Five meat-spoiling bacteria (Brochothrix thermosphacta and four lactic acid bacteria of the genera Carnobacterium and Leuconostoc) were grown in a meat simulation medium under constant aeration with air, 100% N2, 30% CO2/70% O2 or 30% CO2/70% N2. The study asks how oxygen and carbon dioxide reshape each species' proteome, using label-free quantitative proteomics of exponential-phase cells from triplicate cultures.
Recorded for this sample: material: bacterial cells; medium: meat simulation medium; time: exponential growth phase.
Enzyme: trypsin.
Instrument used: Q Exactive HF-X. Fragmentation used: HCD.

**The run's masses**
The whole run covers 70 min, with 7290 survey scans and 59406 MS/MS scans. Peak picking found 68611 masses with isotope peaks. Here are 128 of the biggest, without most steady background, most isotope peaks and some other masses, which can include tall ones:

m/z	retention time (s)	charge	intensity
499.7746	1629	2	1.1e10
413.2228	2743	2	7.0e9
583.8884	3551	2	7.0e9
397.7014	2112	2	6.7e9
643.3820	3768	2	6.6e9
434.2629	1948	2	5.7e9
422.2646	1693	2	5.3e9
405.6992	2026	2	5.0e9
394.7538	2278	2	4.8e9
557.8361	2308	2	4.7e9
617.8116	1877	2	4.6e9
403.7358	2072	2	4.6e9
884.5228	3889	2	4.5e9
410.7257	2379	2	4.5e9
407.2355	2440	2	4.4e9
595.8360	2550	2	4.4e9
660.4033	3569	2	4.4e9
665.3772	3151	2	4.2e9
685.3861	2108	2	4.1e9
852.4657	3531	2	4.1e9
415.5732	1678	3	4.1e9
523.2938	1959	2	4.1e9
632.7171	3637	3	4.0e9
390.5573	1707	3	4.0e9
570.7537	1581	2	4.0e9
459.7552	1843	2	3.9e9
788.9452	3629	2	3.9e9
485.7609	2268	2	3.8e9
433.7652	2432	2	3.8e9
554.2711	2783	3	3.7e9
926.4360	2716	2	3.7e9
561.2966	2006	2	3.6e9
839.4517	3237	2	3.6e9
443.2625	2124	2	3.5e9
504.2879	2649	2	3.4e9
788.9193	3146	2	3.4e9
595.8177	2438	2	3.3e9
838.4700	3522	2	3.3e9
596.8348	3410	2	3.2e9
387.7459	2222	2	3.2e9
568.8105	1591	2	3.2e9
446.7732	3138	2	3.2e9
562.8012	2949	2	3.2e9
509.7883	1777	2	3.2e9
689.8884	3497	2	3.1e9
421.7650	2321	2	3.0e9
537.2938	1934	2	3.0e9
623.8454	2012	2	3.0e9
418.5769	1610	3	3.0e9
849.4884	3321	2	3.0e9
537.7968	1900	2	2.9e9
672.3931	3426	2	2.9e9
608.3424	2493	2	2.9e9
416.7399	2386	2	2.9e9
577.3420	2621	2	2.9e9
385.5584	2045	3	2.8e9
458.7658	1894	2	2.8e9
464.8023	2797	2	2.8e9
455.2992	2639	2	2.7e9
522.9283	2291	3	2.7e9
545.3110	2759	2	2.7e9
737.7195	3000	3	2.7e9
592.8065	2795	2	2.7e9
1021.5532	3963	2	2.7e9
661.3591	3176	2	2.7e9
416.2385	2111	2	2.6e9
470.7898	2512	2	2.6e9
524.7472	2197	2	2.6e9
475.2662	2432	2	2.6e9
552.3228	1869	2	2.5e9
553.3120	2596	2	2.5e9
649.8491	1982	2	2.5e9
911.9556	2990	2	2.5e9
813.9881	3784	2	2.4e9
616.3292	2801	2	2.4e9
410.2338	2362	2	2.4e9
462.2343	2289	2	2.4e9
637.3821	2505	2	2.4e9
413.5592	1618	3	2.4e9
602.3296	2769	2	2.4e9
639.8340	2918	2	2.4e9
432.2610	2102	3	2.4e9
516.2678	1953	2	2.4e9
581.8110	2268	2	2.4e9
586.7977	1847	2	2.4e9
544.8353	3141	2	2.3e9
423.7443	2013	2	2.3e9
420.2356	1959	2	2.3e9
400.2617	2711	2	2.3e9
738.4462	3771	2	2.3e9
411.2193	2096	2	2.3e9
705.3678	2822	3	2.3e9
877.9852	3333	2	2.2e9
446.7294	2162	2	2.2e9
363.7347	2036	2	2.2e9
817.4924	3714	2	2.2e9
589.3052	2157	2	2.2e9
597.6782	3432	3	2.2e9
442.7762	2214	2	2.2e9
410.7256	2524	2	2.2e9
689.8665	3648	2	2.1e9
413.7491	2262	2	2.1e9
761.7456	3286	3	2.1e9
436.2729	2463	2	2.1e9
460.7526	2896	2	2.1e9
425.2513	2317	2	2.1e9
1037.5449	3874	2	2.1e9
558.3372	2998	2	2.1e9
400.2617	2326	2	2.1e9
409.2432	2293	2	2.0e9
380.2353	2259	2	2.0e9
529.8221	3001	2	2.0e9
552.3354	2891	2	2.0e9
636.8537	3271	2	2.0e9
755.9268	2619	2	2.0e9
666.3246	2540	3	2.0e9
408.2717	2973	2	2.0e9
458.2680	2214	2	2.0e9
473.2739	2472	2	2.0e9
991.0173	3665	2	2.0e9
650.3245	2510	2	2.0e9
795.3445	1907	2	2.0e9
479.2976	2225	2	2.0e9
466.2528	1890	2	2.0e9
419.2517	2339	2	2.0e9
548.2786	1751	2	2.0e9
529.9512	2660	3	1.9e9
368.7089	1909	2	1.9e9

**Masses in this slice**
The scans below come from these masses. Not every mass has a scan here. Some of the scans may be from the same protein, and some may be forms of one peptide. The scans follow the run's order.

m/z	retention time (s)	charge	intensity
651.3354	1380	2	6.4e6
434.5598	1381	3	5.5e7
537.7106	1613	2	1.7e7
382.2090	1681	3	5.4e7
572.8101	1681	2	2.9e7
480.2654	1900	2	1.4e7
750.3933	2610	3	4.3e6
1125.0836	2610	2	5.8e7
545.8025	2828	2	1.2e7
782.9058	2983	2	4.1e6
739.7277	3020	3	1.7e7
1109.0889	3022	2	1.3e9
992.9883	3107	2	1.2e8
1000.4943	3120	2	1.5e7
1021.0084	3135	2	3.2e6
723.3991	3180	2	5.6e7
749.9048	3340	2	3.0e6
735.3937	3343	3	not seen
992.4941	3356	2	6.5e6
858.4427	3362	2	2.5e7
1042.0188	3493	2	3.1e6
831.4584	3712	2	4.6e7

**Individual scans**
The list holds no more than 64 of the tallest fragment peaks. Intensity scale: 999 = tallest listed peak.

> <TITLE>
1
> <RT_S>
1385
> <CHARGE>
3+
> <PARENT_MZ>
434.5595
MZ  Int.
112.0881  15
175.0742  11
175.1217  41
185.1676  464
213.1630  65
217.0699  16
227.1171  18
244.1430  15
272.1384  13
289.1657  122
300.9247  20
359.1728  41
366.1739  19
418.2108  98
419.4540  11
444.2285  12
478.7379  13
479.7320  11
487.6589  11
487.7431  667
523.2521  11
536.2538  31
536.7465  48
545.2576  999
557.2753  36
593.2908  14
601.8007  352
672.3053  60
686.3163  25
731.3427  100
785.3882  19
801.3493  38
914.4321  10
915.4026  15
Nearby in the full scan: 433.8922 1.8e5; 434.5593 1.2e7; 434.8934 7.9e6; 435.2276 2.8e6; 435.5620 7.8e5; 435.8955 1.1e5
First choice: VIDSRPTDENR [near certain, 99%]
Protein: Transcriptional repressor NrdR (nrdR, A0A1D2JZX9)
Fragment ions: [(112.0881, "immonium R-NH3"), (175.1217, "y1"), (185.1676, "a2"), (213.1630, "b2"), (244.1430, "SR internal"), (272.1384, "y2-NH3"), (289.1657, "y2"), (359.1728, "DSR internal"), (366.1739, "y6(2+)"), (418.2108, "y3"), (444.2285, "y7(2+)"), (478.7379, "y8-H2O(2+)"), (487.7431, "y8(2+)"), (536.2538, "y9-H2O(2+)"), (536.7465, "y9-NH3(2+)"), (545.2576, "y9(2+)"), (593.2908, "y10-NH3(2+)"), (601.8007, "y10(2+)"), (731.3427, "y6")]

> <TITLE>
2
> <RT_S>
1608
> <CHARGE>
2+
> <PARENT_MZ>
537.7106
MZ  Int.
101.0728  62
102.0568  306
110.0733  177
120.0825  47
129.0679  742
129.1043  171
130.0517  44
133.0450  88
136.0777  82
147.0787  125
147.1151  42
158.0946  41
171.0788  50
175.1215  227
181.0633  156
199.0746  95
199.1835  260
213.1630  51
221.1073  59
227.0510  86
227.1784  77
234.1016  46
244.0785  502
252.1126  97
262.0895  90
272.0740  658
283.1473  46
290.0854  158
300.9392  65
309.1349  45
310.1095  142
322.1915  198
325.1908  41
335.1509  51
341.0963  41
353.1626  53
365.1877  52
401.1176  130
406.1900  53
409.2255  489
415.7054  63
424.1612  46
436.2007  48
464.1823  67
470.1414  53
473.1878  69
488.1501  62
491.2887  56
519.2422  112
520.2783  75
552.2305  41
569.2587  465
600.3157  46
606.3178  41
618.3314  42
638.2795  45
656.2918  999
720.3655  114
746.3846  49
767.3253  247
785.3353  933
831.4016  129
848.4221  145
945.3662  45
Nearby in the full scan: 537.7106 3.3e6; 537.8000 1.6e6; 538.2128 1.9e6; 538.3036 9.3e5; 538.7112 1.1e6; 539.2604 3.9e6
First choice: EC[+57.0215]ESC[+57.0215]SFR [near certain, 99%]
Protein: Transcriptional repressor NrdR (nrdR, A0A1D2JZX9)
Fragment ions: [(102.0568, "a1"), (120.0825, "immonium F"), (133.0450, "immonium C(cam)"), (158.0946, "y1-NH3"), (175.1215, "y1"), (262.0895, "a2"), (272.0740, "b2-H2O"), (290.0854, "b2"), (322.1915, "y2"), (401.1176, "b3-H2O"), (409.2255, "y3"), (464.1823, "y7-H2O(2+)"), (473.1878, "y7(2+)"), (488.1501, "b4-H2O"), (552.2305, "y4-NH3"), (569.2587, "y4"), (638.2795, "y5-H2O"), (656.2918, "y5"), (767.3253, "y6-H2O"), (785.3353, "y6"), (945.3662, "y7")]

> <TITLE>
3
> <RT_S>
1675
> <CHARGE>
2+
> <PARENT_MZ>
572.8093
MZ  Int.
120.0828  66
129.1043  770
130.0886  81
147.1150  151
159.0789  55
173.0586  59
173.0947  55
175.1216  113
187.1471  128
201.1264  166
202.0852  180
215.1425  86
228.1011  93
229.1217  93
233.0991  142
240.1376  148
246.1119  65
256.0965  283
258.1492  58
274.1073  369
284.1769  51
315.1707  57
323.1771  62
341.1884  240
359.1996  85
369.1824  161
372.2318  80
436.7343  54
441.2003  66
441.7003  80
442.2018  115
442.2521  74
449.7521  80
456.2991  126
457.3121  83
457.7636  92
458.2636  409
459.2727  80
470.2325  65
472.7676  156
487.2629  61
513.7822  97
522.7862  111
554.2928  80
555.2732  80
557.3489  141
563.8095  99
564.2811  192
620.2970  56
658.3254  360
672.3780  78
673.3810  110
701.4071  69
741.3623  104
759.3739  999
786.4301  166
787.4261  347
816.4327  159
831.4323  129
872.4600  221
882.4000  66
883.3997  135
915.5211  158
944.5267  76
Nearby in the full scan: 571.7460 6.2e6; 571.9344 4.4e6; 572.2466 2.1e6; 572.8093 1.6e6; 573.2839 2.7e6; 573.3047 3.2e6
First choice: AEKDEIANVR [very likely, 85%]
Protein: Chaperone protein ClpB (clpB, A0A1D2LWE4)
Fragment ions: [(173.0947, "a2"), (175.1216, "y1"), (442.2521, "y4-NH3"), (459.2727, "y4"), (472.7676, "y8(2+)"), (563.8095, "parent-H2O(2+)"), (701.4071, "y6"), (816.4327, "y7"), (944.5267, "y8")]

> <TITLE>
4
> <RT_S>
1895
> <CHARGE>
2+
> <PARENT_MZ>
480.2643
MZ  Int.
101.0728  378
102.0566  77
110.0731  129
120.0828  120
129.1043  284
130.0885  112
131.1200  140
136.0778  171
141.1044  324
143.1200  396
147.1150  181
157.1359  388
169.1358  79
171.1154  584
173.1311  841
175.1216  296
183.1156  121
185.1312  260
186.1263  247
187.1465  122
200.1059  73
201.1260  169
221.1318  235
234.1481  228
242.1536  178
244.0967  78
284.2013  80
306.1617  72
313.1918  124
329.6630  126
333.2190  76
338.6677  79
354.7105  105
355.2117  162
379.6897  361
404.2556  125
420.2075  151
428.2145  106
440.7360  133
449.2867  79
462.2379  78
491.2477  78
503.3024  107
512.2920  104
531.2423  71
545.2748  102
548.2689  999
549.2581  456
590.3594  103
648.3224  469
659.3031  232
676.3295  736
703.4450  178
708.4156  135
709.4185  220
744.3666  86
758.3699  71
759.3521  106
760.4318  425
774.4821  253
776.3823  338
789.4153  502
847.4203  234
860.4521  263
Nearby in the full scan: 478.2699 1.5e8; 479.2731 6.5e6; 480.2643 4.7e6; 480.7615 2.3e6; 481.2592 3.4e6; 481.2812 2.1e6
First choice: VALQGNAMR [near certain, 99%]
Protein: Uncharacterized protein (CNY62_03800, A0A1D2LQ36)
Fragment ions: [(101.0728, "immonium Q"), (143.1200, "a2"), (171.1154, "b2"), (175.1216, "y1"), (284.2013, "b3"), (306.1617, "y2"), (338.6677, "y6(2+)"), (491.2477, "y4"), (531.2423, "y5-NH3"), (548.2689, "y5"), (659.3031, "y6-NH3"), (676.3295, "y6"), (789.4153, "y7"), (860.4521, "y8")]
Looks chimeric with: LAQVENMR (2+, m/z 480.76): b2 185.1312, b3 313.1918, y3 420.2075, y5 648.3224, y6 776.3823, y7 847.4203

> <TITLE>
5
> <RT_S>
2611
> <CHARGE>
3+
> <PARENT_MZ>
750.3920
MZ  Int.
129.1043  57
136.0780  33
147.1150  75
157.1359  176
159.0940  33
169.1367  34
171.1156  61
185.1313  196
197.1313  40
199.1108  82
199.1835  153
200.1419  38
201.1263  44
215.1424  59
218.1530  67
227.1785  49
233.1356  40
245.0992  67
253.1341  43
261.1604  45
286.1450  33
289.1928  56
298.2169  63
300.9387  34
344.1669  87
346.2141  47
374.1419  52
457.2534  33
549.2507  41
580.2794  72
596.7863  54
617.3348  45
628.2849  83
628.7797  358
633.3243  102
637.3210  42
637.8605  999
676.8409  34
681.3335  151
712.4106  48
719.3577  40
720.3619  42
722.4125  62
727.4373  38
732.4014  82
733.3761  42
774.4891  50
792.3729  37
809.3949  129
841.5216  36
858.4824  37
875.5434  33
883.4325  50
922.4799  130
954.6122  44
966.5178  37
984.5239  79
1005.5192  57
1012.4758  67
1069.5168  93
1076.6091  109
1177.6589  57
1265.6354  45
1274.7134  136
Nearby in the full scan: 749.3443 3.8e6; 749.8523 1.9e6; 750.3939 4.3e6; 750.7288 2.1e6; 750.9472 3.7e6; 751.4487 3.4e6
First choice: AILSGAQAANSPVM[+15.9949]IQTSM[+15.9949]GAAK [near certain, 99%]
Protein: Fructose-1,6-bisphosphate aldolase, class II (fba, A0A1D2LKQ5)
Fragment ions: [(129.1043, "y1-H2O"), (147.1150, "y1"), (157.1359, "a2"), (185.1313, "b2"), (200.1419, "y2-H2O"), (201.1263, "y2-NH3"), (218.1530, "y2"), (289.1928, "y3"), (298.2169, "b3"), (344.1669, "PVM[+15.9949] internal"), (346.2141, "y4"), (457.2534, "PVM[+15.9949]I internal"), (580.2794, "y6"), (617.3348, "y7-CH4SO"), (633.3243, "y12(2+)"), (676.8409, "y13(2+)"), (681.3335, "y7"), (712.4106, "b8"), (792.3729, "y8-NH3"), (809.3949, "y8"), (858.4824, "y9-CH4SO"), (922.4799, "y9"), (966.5178, "b11-H2O"), (984.5239, "b11"), (1005.5192, "y10-CH4SO"), (1069.5168, "y10"), (1265.6354, "y12")]

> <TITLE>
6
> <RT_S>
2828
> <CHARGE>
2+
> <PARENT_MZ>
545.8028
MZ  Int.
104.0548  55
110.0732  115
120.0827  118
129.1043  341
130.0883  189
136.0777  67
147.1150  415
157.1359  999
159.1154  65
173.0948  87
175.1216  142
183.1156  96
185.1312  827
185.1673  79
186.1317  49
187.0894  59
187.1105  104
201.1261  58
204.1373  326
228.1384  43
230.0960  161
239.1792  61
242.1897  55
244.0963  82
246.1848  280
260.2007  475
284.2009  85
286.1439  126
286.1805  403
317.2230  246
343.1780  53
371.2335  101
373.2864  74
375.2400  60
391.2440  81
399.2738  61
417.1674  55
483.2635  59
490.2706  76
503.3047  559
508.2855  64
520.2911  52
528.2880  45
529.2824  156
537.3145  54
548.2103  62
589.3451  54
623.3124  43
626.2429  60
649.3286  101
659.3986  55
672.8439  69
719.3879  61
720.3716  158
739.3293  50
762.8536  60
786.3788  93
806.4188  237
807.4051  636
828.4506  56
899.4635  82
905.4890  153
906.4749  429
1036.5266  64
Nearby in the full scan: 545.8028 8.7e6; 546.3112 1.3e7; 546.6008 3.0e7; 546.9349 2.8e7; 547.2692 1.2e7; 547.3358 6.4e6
First choice: ALVSAEQ[+0.9840]MLK [near certain, 99%]
Protein: Fructose-1,6-bisphosphate aldolase, class II (fba, A0A1D2LKQ5)
Fragment ions: [(104.0548, "immonium M"), (129.1043, "y1-H2O"), (130.0883, "y1-NH3"), (147.1150, "y1"), (157.1359, "a2"), (159.1154, "VS-CO internal"), (185.1312, "b2"), (187.1105, "VS internal"), (242.1897, "y2-H2O"), (260.2007, "y2"), (284.2009, "b3"), (371.2335, "b4"), (391.2440, "y3"), (417.1674, "SAEQ[+0.9840] internal"), (520.2911, "y4"), (649.3286, "y5"), (720.3716, "y6"), (807.4051, "y7"), (906.4749, "y8")]

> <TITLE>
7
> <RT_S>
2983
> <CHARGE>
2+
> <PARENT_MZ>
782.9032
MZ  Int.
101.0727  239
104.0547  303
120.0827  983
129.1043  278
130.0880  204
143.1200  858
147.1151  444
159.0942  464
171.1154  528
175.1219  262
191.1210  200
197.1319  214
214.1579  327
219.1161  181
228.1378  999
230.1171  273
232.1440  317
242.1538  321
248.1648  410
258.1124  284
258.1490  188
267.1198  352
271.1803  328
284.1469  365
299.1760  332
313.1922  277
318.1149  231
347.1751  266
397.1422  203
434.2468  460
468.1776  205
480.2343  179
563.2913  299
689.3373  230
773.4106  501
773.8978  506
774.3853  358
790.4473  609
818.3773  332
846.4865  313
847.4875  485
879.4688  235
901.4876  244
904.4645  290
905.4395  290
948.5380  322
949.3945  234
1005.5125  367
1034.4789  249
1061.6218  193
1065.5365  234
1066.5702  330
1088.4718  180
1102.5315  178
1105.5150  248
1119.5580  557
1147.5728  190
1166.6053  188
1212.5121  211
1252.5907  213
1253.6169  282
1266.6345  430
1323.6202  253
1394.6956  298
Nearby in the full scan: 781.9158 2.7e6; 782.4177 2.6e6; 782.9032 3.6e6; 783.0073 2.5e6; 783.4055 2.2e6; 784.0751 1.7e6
First choice: AVGAFNTNNLEWTK [near certain, 99%]
Protein: Fructose-1,6-bisphosphate aldolase, class II (fba, A0A1D2LKQ5)
Fragment ions: [(120.0827, "immonium F"), (129.1043, "y1-H2O"), (130.0880, "y1-NH3"), (143.1200, "a2"), (147.1151, "y1"), (159.0942, "immonium W"), (171.1154, "b2"), (191.1210, "AF-CO internal"), (219.1161, "AF internal"), (228.1378, "b3"), (248.1648, "y2"), (271.1803, "a4"), (299.1760, "b4"), (434.2468, "y3"), (563.2913, "y4"), (689.3373, "y12-NH3(2+)"), (773.8978, "parent-H2O(2+)"), (774.3853, "parent-NH3(2+)"), (904.4645, "y7"), (1005.5125, "y8"), (1102.5315, "y9-NH3"), (1119.5580, "y9"), (1266.6345, "y10"), (1394.6956, "y12")]

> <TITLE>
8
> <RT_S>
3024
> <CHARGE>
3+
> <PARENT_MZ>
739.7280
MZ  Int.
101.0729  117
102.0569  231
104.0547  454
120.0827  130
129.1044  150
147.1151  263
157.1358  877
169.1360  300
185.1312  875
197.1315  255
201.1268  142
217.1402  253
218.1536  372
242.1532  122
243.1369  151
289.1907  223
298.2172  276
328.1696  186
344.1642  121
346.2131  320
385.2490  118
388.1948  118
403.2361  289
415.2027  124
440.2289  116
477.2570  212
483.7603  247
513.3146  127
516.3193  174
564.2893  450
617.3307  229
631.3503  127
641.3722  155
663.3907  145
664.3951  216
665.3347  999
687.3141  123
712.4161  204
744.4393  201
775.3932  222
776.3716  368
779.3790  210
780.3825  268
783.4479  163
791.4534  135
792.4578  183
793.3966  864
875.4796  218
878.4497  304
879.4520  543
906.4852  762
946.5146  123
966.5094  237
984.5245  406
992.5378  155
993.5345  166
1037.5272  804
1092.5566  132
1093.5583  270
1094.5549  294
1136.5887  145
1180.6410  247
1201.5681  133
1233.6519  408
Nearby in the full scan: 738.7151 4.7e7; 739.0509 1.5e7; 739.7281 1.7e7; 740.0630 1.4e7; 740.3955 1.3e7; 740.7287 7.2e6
Compared with scan 5, the neutral mass is about 31.99 Da lighter. Recurring here: that scan's b2, b3, b8, b11, y1, y2, y3 and y4. Shifted by that mass, divided by the ion's charge: that scan's y10 to 1037.5272, y12 to 1233.6519, y12(2+) to 617.3307.
First choice: AILSGAQAANSPVMIQTSMGAAK [near certain, 99%]
Protein: Fructose-1,6-bisphosphate aldolase, class II (fba, A0A1D2LKQ5)
Fragment ions: [(101.0729, "immonium Q"), (104.0547, "immonium M"), (129.1044, "y1-H2O"), (147.1151, "y1"), (157.1358, "a2"), (169.1360, "PV-CO internal"), (185.1312, "b2"), (197.1315, "PV internal"), (201.1268, "y2-NH3"), (218.1536, "y2"), (242.1532, "IQ internal"), (289.1907, "y3"), (298.2172, "b3"), (344.1642, "SGAQ internal"), (346.2131, "y4"), (385.2490, "b4"), (388.1948, "y8-H2O(2+)"), (477.2570, "y5"), (513.3146, "b6"), (564.2893, "y6"), (617.3307, "y12(2+)"), (641.3722, "b7"), (665.3347, "y7"), (712.4161, "b8"), (775.3932, "y8-H2O"), (776.3716, "y8-NH3"), (783.4479, "b9"), (793.3966, "y8"), (879.4520, "y18-H2O(2+)"), (906.4852, "y9"), (966.5094, "b11-H2O"), (984.5245, "b11"), (1037.5272, "y10"), (1136.5887, "y11"), (1180.6410, "b13"), (1233.6519, "y12")]

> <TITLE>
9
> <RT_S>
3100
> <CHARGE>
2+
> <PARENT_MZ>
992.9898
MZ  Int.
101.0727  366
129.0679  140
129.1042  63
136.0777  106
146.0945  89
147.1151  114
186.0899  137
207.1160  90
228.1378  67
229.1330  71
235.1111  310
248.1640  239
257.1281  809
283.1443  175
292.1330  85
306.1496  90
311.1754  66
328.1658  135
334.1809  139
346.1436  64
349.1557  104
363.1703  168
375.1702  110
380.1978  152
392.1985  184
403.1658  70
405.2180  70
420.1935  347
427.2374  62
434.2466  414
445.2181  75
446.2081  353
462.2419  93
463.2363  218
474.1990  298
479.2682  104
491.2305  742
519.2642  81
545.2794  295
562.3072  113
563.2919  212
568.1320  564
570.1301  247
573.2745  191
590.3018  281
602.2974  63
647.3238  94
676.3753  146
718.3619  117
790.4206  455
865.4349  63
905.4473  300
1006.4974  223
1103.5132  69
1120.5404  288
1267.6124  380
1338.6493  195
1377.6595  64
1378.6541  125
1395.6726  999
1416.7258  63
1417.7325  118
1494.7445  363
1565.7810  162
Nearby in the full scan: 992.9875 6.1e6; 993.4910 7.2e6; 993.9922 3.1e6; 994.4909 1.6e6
Relative to scan 7, the neutral mass is about 420.17 Da heavier. The peaks in common include scan 7's y1, y2, y3 and y4.
First choice: AGQYAVGAFNTN[+0.9840]NLEWTK [very likely, 95%]
Protein: Fructose-1,6-bisphosphate aldolase, class II (fba, A0A1D2LKQ5)
Fragment ions: [(101.0727, "a2"), (129.0679, "b2"), (129.1042, "y1-H2O"), (136.0777, "immonium Y"), (147.1151, "y1"), (186.0899, "GQ internal"), (207.1160, "YA-CO internal"), (228.1378, "NL internal"), (229.1330, "a3"), (235.1111, "YA internal"), (248.1640, "y2"), (257.1281, "b3"), (292.1330, "QY internal"), (334.1809, "YAV internal"), (349.1557, "GQY internal"), (363.1703, "QYA internal"), (392.1985, "a4"), (403.1658, "b4-NH3"), (420.1935, "b4"), (434.2466, "y3"), (462.2419, "QYAV internal"), (463.2363, "a5"), (491.2305, "b5"), (545.2794, "y4-H2O"), (562.3072, "a6"), (563.2919, "y4"), (573.2745, "b6-NH3"), (590.3018, "b6"), (647.3238, "b7"), (676.3753, "y5"), (718.3619, "b8"), (790.4206, "y6"), (865.4349, "b9"), (905.4473, "y7"), (1006.4974, "y8"), (1103.5132, "y9-NH3"), (1120.5404, "y9"), (1267.6124, "y10"), (1338.6493, "y11"), (1377.6595, "y12-H2O"), (1378.6541, "y12-NH3"), (1395.6726, "y12"), (1494.7445, "y13"), (1565.7810, "y14")]

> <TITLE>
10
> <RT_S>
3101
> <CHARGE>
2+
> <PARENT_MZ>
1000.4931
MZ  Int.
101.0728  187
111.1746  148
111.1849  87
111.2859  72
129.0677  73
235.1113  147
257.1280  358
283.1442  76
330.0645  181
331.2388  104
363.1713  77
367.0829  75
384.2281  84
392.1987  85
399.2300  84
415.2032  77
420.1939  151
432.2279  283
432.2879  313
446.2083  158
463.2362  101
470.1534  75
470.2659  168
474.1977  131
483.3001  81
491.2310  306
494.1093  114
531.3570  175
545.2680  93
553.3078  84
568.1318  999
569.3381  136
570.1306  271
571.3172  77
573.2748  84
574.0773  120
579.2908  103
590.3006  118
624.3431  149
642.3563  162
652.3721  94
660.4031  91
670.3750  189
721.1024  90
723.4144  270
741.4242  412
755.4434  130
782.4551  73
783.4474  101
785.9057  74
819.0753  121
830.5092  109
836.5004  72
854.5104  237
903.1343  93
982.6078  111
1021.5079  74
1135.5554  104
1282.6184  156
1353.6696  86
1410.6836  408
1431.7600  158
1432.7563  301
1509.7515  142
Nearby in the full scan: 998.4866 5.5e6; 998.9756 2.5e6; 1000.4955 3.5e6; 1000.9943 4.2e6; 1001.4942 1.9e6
Compared with scan 9, the neutral mass is about 15.01 Da heavier. The peaks in common include that scan's b2, b3, b4, b5 and b6. Moved by the same mass: scan 9's y8 to 1021.5079, y9 to 1135.5554, y10 to 1282.6184, y11 to 1353.6696, y12 to 1410.6836.
First choice: AGQYAVGAFNTNNLEW[+15.9949]TK [likely, 70%]
Protein: Fructose-1,6-bisphosphate aldolase, class II (fba, A0A1D2LKQ5), if the peptide is right
Fragment ions: [(101.0728, "a2"), (129.0677, "b2"), (257.1280, "b3"), (363.1713, "QYA internal"), (392.1987, "a4"), (420.1939, "b4"), (432.2279, "y3-H2O"), (463.2362, "a5"), (491.2310, "b5"), (573.2748, "b6-NH3"), (579.2908, "y4"), (590.3006, "b6"), (1021.5079, "y8"), (1135.5554, "y9"), (1282.6184, "y10"), (1353.6696, "y11"), (1410.6836, "y12"), (1509.7515, "y13")]

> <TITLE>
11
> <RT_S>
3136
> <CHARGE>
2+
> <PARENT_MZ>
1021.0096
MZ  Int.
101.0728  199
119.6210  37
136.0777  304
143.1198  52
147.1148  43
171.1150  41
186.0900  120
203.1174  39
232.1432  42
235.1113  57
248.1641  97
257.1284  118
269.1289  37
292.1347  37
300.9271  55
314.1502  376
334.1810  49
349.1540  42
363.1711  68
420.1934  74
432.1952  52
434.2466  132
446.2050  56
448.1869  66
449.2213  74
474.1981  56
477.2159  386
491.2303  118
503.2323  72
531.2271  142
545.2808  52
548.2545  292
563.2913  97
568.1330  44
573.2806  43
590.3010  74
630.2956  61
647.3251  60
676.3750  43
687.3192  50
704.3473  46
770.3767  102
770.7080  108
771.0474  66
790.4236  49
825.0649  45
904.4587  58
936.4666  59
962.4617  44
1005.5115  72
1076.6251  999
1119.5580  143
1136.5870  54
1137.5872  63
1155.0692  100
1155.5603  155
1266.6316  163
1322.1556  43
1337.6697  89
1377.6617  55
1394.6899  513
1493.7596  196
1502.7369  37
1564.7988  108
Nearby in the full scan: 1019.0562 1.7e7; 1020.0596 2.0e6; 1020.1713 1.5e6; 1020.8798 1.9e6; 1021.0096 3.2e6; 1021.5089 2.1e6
Against scan 9, the neutral mass is about 56.04 Da heavier. Recurring here: that scan's y1, y2, y3, y4, y5 and y6. Shifted by that mass: scan 9's y11 to 1394.6899 (y12 here).
First choice: [+57.0215]-AGQYAVGAFNTNNLEWTK [likely, 65%]
Protein: Fructose-1,6-bisphosphate aldolase, class II (fba, A0A1D2LKQ5), if the peptide is right
Fragment ions: [(101.0728, "a1"), (136.0777, "immonium Y"), (143.1198, "AV-CO internal"), (147.1148, "y1"), (171.1150, "AV internal"), (186.0900, "b2"), (235.1113, "YA internal"), (248.1641, "y2"), (292.1347, "QY internal"), (314.1502, "b3"), (334.1810, "YAV internal"), (349.1540, "GQY internal"), (363.1711, "QYA internal"), (420.1934, "GQYA internal"), (434.2466, "y3"), (449.2213, "a4"), (477.2159, "b4"), (531.2271, "b5-NH3"), (545.2808, "y4-H2O"), (548.2545, "b5"), (563.2913, "y4"), (630.2956, "b6-NH3"), (647.3251, "b6"), (676.3750, "y5"), (687.3192, "b7-NH3"), (704.3473, "b7"), (790.4236, "y6"), (904.4587, "y7"), (1005.5115, "y8"), (1119.5580, "y9"), (1266.6316, "y10"), (1337.6697, "y11"), (1377.6617, "y12-NH3"), (1394.6899, "y12"), (1493.7596, "y13"), (1564.7988, "y14")]

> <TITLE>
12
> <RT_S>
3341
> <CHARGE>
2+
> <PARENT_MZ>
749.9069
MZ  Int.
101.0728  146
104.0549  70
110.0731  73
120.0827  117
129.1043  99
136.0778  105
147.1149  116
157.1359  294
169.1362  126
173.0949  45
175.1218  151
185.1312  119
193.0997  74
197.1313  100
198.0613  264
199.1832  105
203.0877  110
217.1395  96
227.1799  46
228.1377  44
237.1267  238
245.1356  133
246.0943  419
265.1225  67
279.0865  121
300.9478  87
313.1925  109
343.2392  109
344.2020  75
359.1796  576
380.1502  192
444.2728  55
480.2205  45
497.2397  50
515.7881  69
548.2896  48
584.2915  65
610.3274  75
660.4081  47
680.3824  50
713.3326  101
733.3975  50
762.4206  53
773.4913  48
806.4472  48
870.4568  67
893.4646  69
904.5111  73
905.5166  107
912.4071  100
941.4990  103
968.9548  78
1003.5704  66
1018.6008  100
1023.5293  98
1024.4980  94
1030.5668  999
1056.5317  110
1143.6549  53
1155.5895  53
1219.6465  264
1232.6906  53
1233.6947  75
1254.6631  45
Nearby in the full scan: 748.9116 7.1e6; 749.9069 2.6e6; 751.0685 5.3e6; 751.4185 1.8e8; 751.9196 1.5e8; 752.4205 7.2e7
First choice: MIVVYMTLTGQSR [very likely, 90%]
Protein: Class Ib ribonucleoside-diphosphate reductase assembly flavoprotein NrdI (BTBSAS_210027, A0A1D2K882)
Fragment ions: [(101.0728, "immonium Q"), (104.0549, "immonium M"), (136.0778, "immonium Y"), (175.1218, "y1"), (217.1395, "a2"), (245.1356, "b2"), (344.2020, "b3"), (548.2896, "y5"), (762.4206, "y7"), (893.4646, "y8"), (1056.5317, "y9"), (1155.5895, "y10"), (1219.6465, "b11-H2O"), (1254.6631, "y11")]

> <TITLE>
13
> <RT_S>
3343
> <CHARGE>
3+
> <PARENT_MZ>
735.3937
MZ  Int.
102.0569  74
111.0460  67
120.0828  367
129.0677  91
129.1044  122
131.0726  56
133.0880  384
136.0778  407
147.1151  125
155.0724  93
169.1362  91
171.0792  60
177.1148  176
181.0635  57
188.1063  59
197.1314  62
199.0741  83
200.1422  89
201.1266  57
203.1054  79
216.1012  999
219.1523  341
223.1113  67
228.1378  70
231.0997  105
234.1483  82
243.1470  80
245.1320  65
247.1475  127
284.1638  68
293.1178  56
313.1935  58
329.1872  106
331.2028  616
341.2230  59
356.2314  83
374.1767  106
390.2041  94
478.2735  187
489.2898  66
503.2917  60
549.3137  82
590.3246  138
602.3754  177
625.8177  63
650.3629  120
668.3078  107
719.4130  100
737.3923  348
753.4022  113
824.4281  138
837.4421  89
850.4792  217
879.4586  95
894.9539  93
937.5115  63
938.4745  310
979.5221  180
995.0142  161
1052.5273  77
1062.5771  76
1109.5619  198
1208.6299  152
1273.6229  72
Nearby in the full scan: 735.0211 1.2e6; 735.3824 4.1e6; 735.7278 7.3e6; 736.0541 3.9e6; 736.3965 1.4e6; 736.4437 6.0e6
First choice: FVNKLPFESYELSTAFPSK [near certain, 99%]
Protein: Class Ib ribonucleoside-diphosphate reductase assembly flavoprotein NrdI (BTBSAS_210027, A0A1D2K882)
Fragment ions: [(102.0569, "immonium E"), (120.0828, "immonium F"), (129.1044, "y1-H2O"), (136.0778, "immonium Y"), (147.1151, "y1"), (219.1523, "a2"), (234.1483, "y2"), (247.1475, "b2"), (313.1935, "y3-H2O"), (331.2028, "y3"), (374.1767, "PFE internal"), (478.2735, "y4"), (489.2898, "b4"), (549.3137, "y5"), (602.3754, "b5"), (650.3629, "y6"), (737.3923, "y7"), (850.4792, "y8"), (979.5221, "y9"), (1062.5771, "b9")]

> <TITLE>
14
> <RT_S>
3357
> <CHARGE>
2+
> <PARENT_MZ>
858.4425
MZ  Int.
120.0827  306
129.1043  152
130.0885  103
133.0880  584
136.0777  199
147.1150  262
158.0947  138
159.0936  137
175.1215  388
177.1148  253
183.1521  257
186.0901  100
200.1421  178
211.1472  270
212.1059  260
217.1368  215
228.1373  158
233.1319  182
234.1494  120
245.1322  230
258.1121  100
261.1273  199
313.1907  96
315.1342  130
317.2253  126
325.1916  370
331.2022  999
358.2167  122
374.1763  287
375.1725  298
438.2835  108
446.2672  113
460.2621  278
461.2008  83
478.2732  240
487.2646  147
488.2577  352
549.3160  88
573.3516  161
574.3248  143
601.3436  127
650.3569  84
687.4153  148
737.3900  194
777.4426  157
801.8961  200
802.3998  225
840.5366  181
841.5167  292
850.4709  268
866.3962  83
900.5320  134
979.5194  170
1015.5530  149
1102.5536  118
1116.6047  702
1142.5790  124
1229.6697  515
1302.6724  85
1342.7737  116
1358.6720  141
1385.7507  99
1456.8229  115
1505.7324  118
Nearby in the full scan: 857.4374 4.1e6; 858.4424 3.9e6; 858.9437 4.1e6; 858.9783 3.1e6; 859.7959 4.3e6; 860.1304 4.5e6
Compared with scan 13, this peptide measures about 488.29 Da lighter. Shared peaks include scan 13's y2, y3, y4, y5, y6, y7, y8 and y9.
First choice: LPFESYELSTAFPSK [near certain, 99%]
Protein: Class Ib ribonucleoside-diphosphate reductase assembly flavoprotein NrdI (BTBSAS_210027, A0A1D2K882)
Fragment ions: [(120.0827, "immonium F"), (129.1043, "y1-H2O"), (130.0885, "y1-NH3"), (136.0777, "immonium Y"), (147.1150, "y1"), (183.1521, "a2"), (211.1472, "b2"), (234.1494, "y2"), (313.1907, "y3-H2O"), (331.2022, "y3"), (358.2167, "b3"), (374.1763, "PFE internal"), (460.2621, "y4-H2O"), (478.2732, "y4"), (487.2646, "b4"), (549.3160, "y5"), (650.3569, "y6"), (737.3900, "y7"), (801.8961, "y14(2+)"), (802.3998, "y14(2+) isotope"), (850.4709, "y8"), (866.3962, "b7"), (979.5194, "y9"), (1142.5790, "y10"), (1358.6720, "y12"), (1505.7324, "y13")]
Looks chimeric with: YPNLITDNVLQEGIK (2+, m/z 858.97): b2 261.1273, b3 375.1725, y4 446.2672, b4 488.2577, y5 574.3248, b5 601.3436, y6 687.4153, y9 1015.5530, y10 1116.6047, y12 1342.7737, y13 1456.8229

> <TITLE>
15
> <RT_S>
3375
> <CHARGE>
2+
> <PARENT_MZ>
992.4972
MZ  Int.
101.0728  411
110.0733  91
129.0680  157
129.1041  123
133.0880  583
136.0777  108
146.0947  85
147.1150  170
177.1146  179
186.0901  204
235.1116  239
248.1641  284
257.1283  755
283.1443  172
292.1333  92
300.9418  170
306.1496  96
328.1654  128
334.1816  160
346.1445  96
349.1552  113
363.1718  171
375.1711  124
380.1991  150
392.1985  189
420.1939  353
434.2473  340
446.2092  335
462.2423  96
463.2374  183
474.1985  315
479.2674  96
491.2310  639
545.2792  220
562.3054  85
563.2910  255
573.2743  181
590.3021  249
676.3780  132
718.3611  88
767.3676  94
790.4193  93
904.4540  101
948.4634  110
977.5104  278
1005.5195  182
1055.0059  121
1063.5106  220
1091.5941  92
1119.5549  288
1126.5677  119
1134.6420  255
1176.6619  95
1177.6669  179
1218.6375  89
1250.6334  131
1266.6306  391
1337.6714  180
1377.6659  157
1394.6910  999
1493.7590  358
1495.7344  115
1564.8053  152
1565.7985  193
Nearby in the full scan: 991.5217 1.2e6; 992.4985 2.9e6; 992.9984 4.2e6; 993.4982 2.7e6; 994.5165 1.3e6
Against scan 9, this peptide measures about 0.99 Da lighter. Recurring here: scan 9's b6, b8, y1, y2, y3, y4, y5 and y6. Moved by the same mass: scan 9's y8 to 1005.5195, y9 to 1119.5549, y10 to 1266.6306, y11 to 1337.6714, y12 to 1394.6910.
First choice: AGQYAVGAFNTNNLEWTK [near certain, 99%]
Protein: Fructose-1,6-bisphosphate aldolase, class II (fba, A0A1D2LKQ5)
Fragment ions: [(101.0728, "a2"), (129.0680, "b2"), (129.1041, "y1-H2O"), (136.0777, "immonium Y"), (147.1150, "y1"), (186.0901, "GQ internal"), (235.1116, "YA internal"), (248.1641, "y2"), (257.1283, "b3"), (292.1333, "QY internal"), (334.1816, "YAV internal"), (349.1552, "GQY internal"), (363.1718, "QYA internal"), (392.1985, "a4"), (420.1939, "b4"), (434.2473, "y3"), (462.2423, "QYAV internal"), (463.2374, "a5"), (491.2310, "b5"), (545.2792, "y4-H2O"), (562.3054, "a6"), (563.2910, "y4"), (573.2743, "b6-NH3"), (590.3021, "b6"), (676.3780, "y5"), (718.3611, "b8"), (790.4193, "y6"), (948.4634, "y17-NH3(2+)"), (1005.5195, "y8"), (1063.5106, "b11-NH3"), (1119.5549, "y9"), (1266.6306, "y10"), (1337.6714, "y11"), (1377.6659, "y12-NH3"), (1394.6910, "y12"), (1493.7590, "y13"), (1564.8053, "y14"), (1565.7985, "y14 isotope")]

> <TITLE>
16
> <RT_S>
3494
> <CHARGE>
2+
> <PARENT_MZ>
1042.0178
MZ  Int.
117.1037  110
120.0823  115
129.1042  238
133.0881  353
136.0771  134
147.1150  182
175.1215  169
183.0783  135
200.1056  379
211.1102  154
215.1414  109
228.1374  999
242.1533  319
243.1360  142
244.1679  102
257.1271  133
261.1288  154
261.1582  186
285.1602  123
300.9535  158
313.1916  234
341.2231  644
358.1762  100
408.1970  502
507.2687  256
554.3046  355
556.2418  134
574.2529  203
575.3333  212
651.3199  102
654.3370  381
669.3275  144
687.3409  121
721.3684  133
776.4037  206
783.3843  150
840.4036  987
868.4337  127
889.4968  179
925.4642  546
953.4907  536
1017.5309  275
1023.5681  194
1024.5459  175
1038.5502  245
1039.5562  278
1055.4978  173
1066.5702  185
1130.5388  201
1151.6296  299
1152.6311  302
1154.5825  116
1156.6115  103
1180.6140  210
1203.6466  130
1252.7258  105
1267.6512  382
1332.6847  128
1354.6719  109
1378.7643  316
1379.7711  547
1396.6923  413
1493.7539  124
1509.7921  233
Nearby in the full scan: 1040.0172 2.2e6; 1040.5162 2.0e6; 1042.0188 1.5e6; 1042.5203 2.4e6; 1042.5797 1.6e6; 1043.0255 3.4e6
First choice: AQGTSEIESNIIGEFVM[+15.9949]NK [near certain, 99%]
Protein: Transcriptional repressor NrdR (nrdR, A0A1D2JZX9)
Fragment ions: [(120.0823, "immonium F"), (129.1042, "y1-H2O"), (147.1150, "y1"), (183.0783, "b2-NH3"), (200.1056, "b2"), (257.1271, "b3"), (261.1582, "y2"), (341.2231, "NII internal"), (358.1762, "b4"), (408.1970, "y3"), (507.2687, "y4"), (556.2418, "b6-H2O"), (574.2529, "b6"), (654.3370, "y5"), (669.3275, "b7-H2O"), (687.3409, "b7"), (776.4037, "y7-CH4SO"), (783.3843, "y6"), (840.4036, "y7"), (953.4907, "y8"), (1066.5702, "y9"), (1130.5388, "b11"), (1180.6140, "y10"), (1203.6466, "y11-CH4SO"), (1267.6512, "y11"), (1396.6923, "y12"), (1509.7921, "y13")]

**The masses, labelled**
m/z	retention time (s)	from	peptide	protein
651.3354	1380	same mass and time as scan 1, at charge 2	VIDSRPTDENR	nrdR
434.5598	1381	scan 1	VIDSRPTDENR	nrdR
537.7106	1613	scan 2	EC[+57.0215]ESC[+57.0215]SFR	nrdR
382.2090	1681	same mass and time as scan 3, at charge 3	AEKDEIANVR	clpB
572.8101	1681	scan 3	AEKDEIANVR	clpB
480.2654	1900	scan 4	VALQGNAMR	Uncharacterized protein (A0A1D2LQ36)
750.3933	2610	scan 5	AILSGAQAANSPVM[+15.9949]IQTSM[+15.9949]GAAK	fba
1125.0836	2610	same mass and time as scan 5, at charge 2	AILSGAQAANSPVM[+15.9949]IQTSM[+15.9949]GAAK	fba
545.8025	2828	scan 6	ALVSAEQ[+0.9840]MLK	fba
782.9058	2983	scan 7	AVGAFNTNNLEWTK	fba
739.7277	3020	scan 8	AILSGAQAANSPVMIQTSMGAAK	fba
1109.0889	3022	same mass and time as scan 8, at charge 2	AILSGAQAANSPVMIQTSMGAAK	fba
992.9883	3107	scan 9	AGQYAVGAFNTN[+0.9840]NLEWTK	fba
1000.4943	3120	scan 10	AGQYAVGAFNTNNLEW[+15.9949]TK (uncertain)	fba, if the peptide is right
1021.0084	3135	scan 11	[+57.0215]-AGQYAVGAFNTNNLEWTK (uncertain)	fba, if the peptide is right
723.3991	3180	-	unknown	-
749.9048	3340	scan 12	MIVVYMTLTGQSR	Class Ib ribonucleoside-diphosphate reductase assembly flavoprotein NrdI (A0A1D2K882)
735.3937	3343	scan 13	FVNKLPFESYELSTAFPSK	Class Ib ribonucleoside-diphosphate reductase assembly flavoprotein NrdI (A0A1D2K882)
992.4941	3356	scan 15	AGQYAVGAFNTNNLEWTK	fba
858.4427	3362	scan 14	LPFESYELSTAFPSK	Class Ib ribonucleoside-diphosphate reductase assembly flavoprotein NrdI (A0A1D2K882)
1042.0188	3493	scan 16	AQGTSEIESNIIGEFVM[+15.9949]NK	nrdR
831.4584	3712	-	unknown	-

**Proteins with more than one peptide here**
- Scans 1, 2 and 16: 3 peptides of Transcriptional repressor NrdR (nrdR, A0A1D2JZX9). These scans cover residues 13-23, 30-37 and 97-115 of its 152 residues.
- Scans 5, 6, 7, 8, 9 and 15: 4 peptides of Fructose-1,6-bisphosphate aldolase, class II (fba, A0A1D2LKQ5). These scans cover residues 2-11 and 15-55 of its 288 residues. Scans 10 and 11 may belong here too.
- Scans 12, 13 and 14: 3 peptides of Class Ib ribonucleoside-diphosphate reductase assembly flavoprotein NrdI (BTBSAS_210027, A0A1D2K882). These scans cover residues 1-13 and 15-33 of its 127 residues.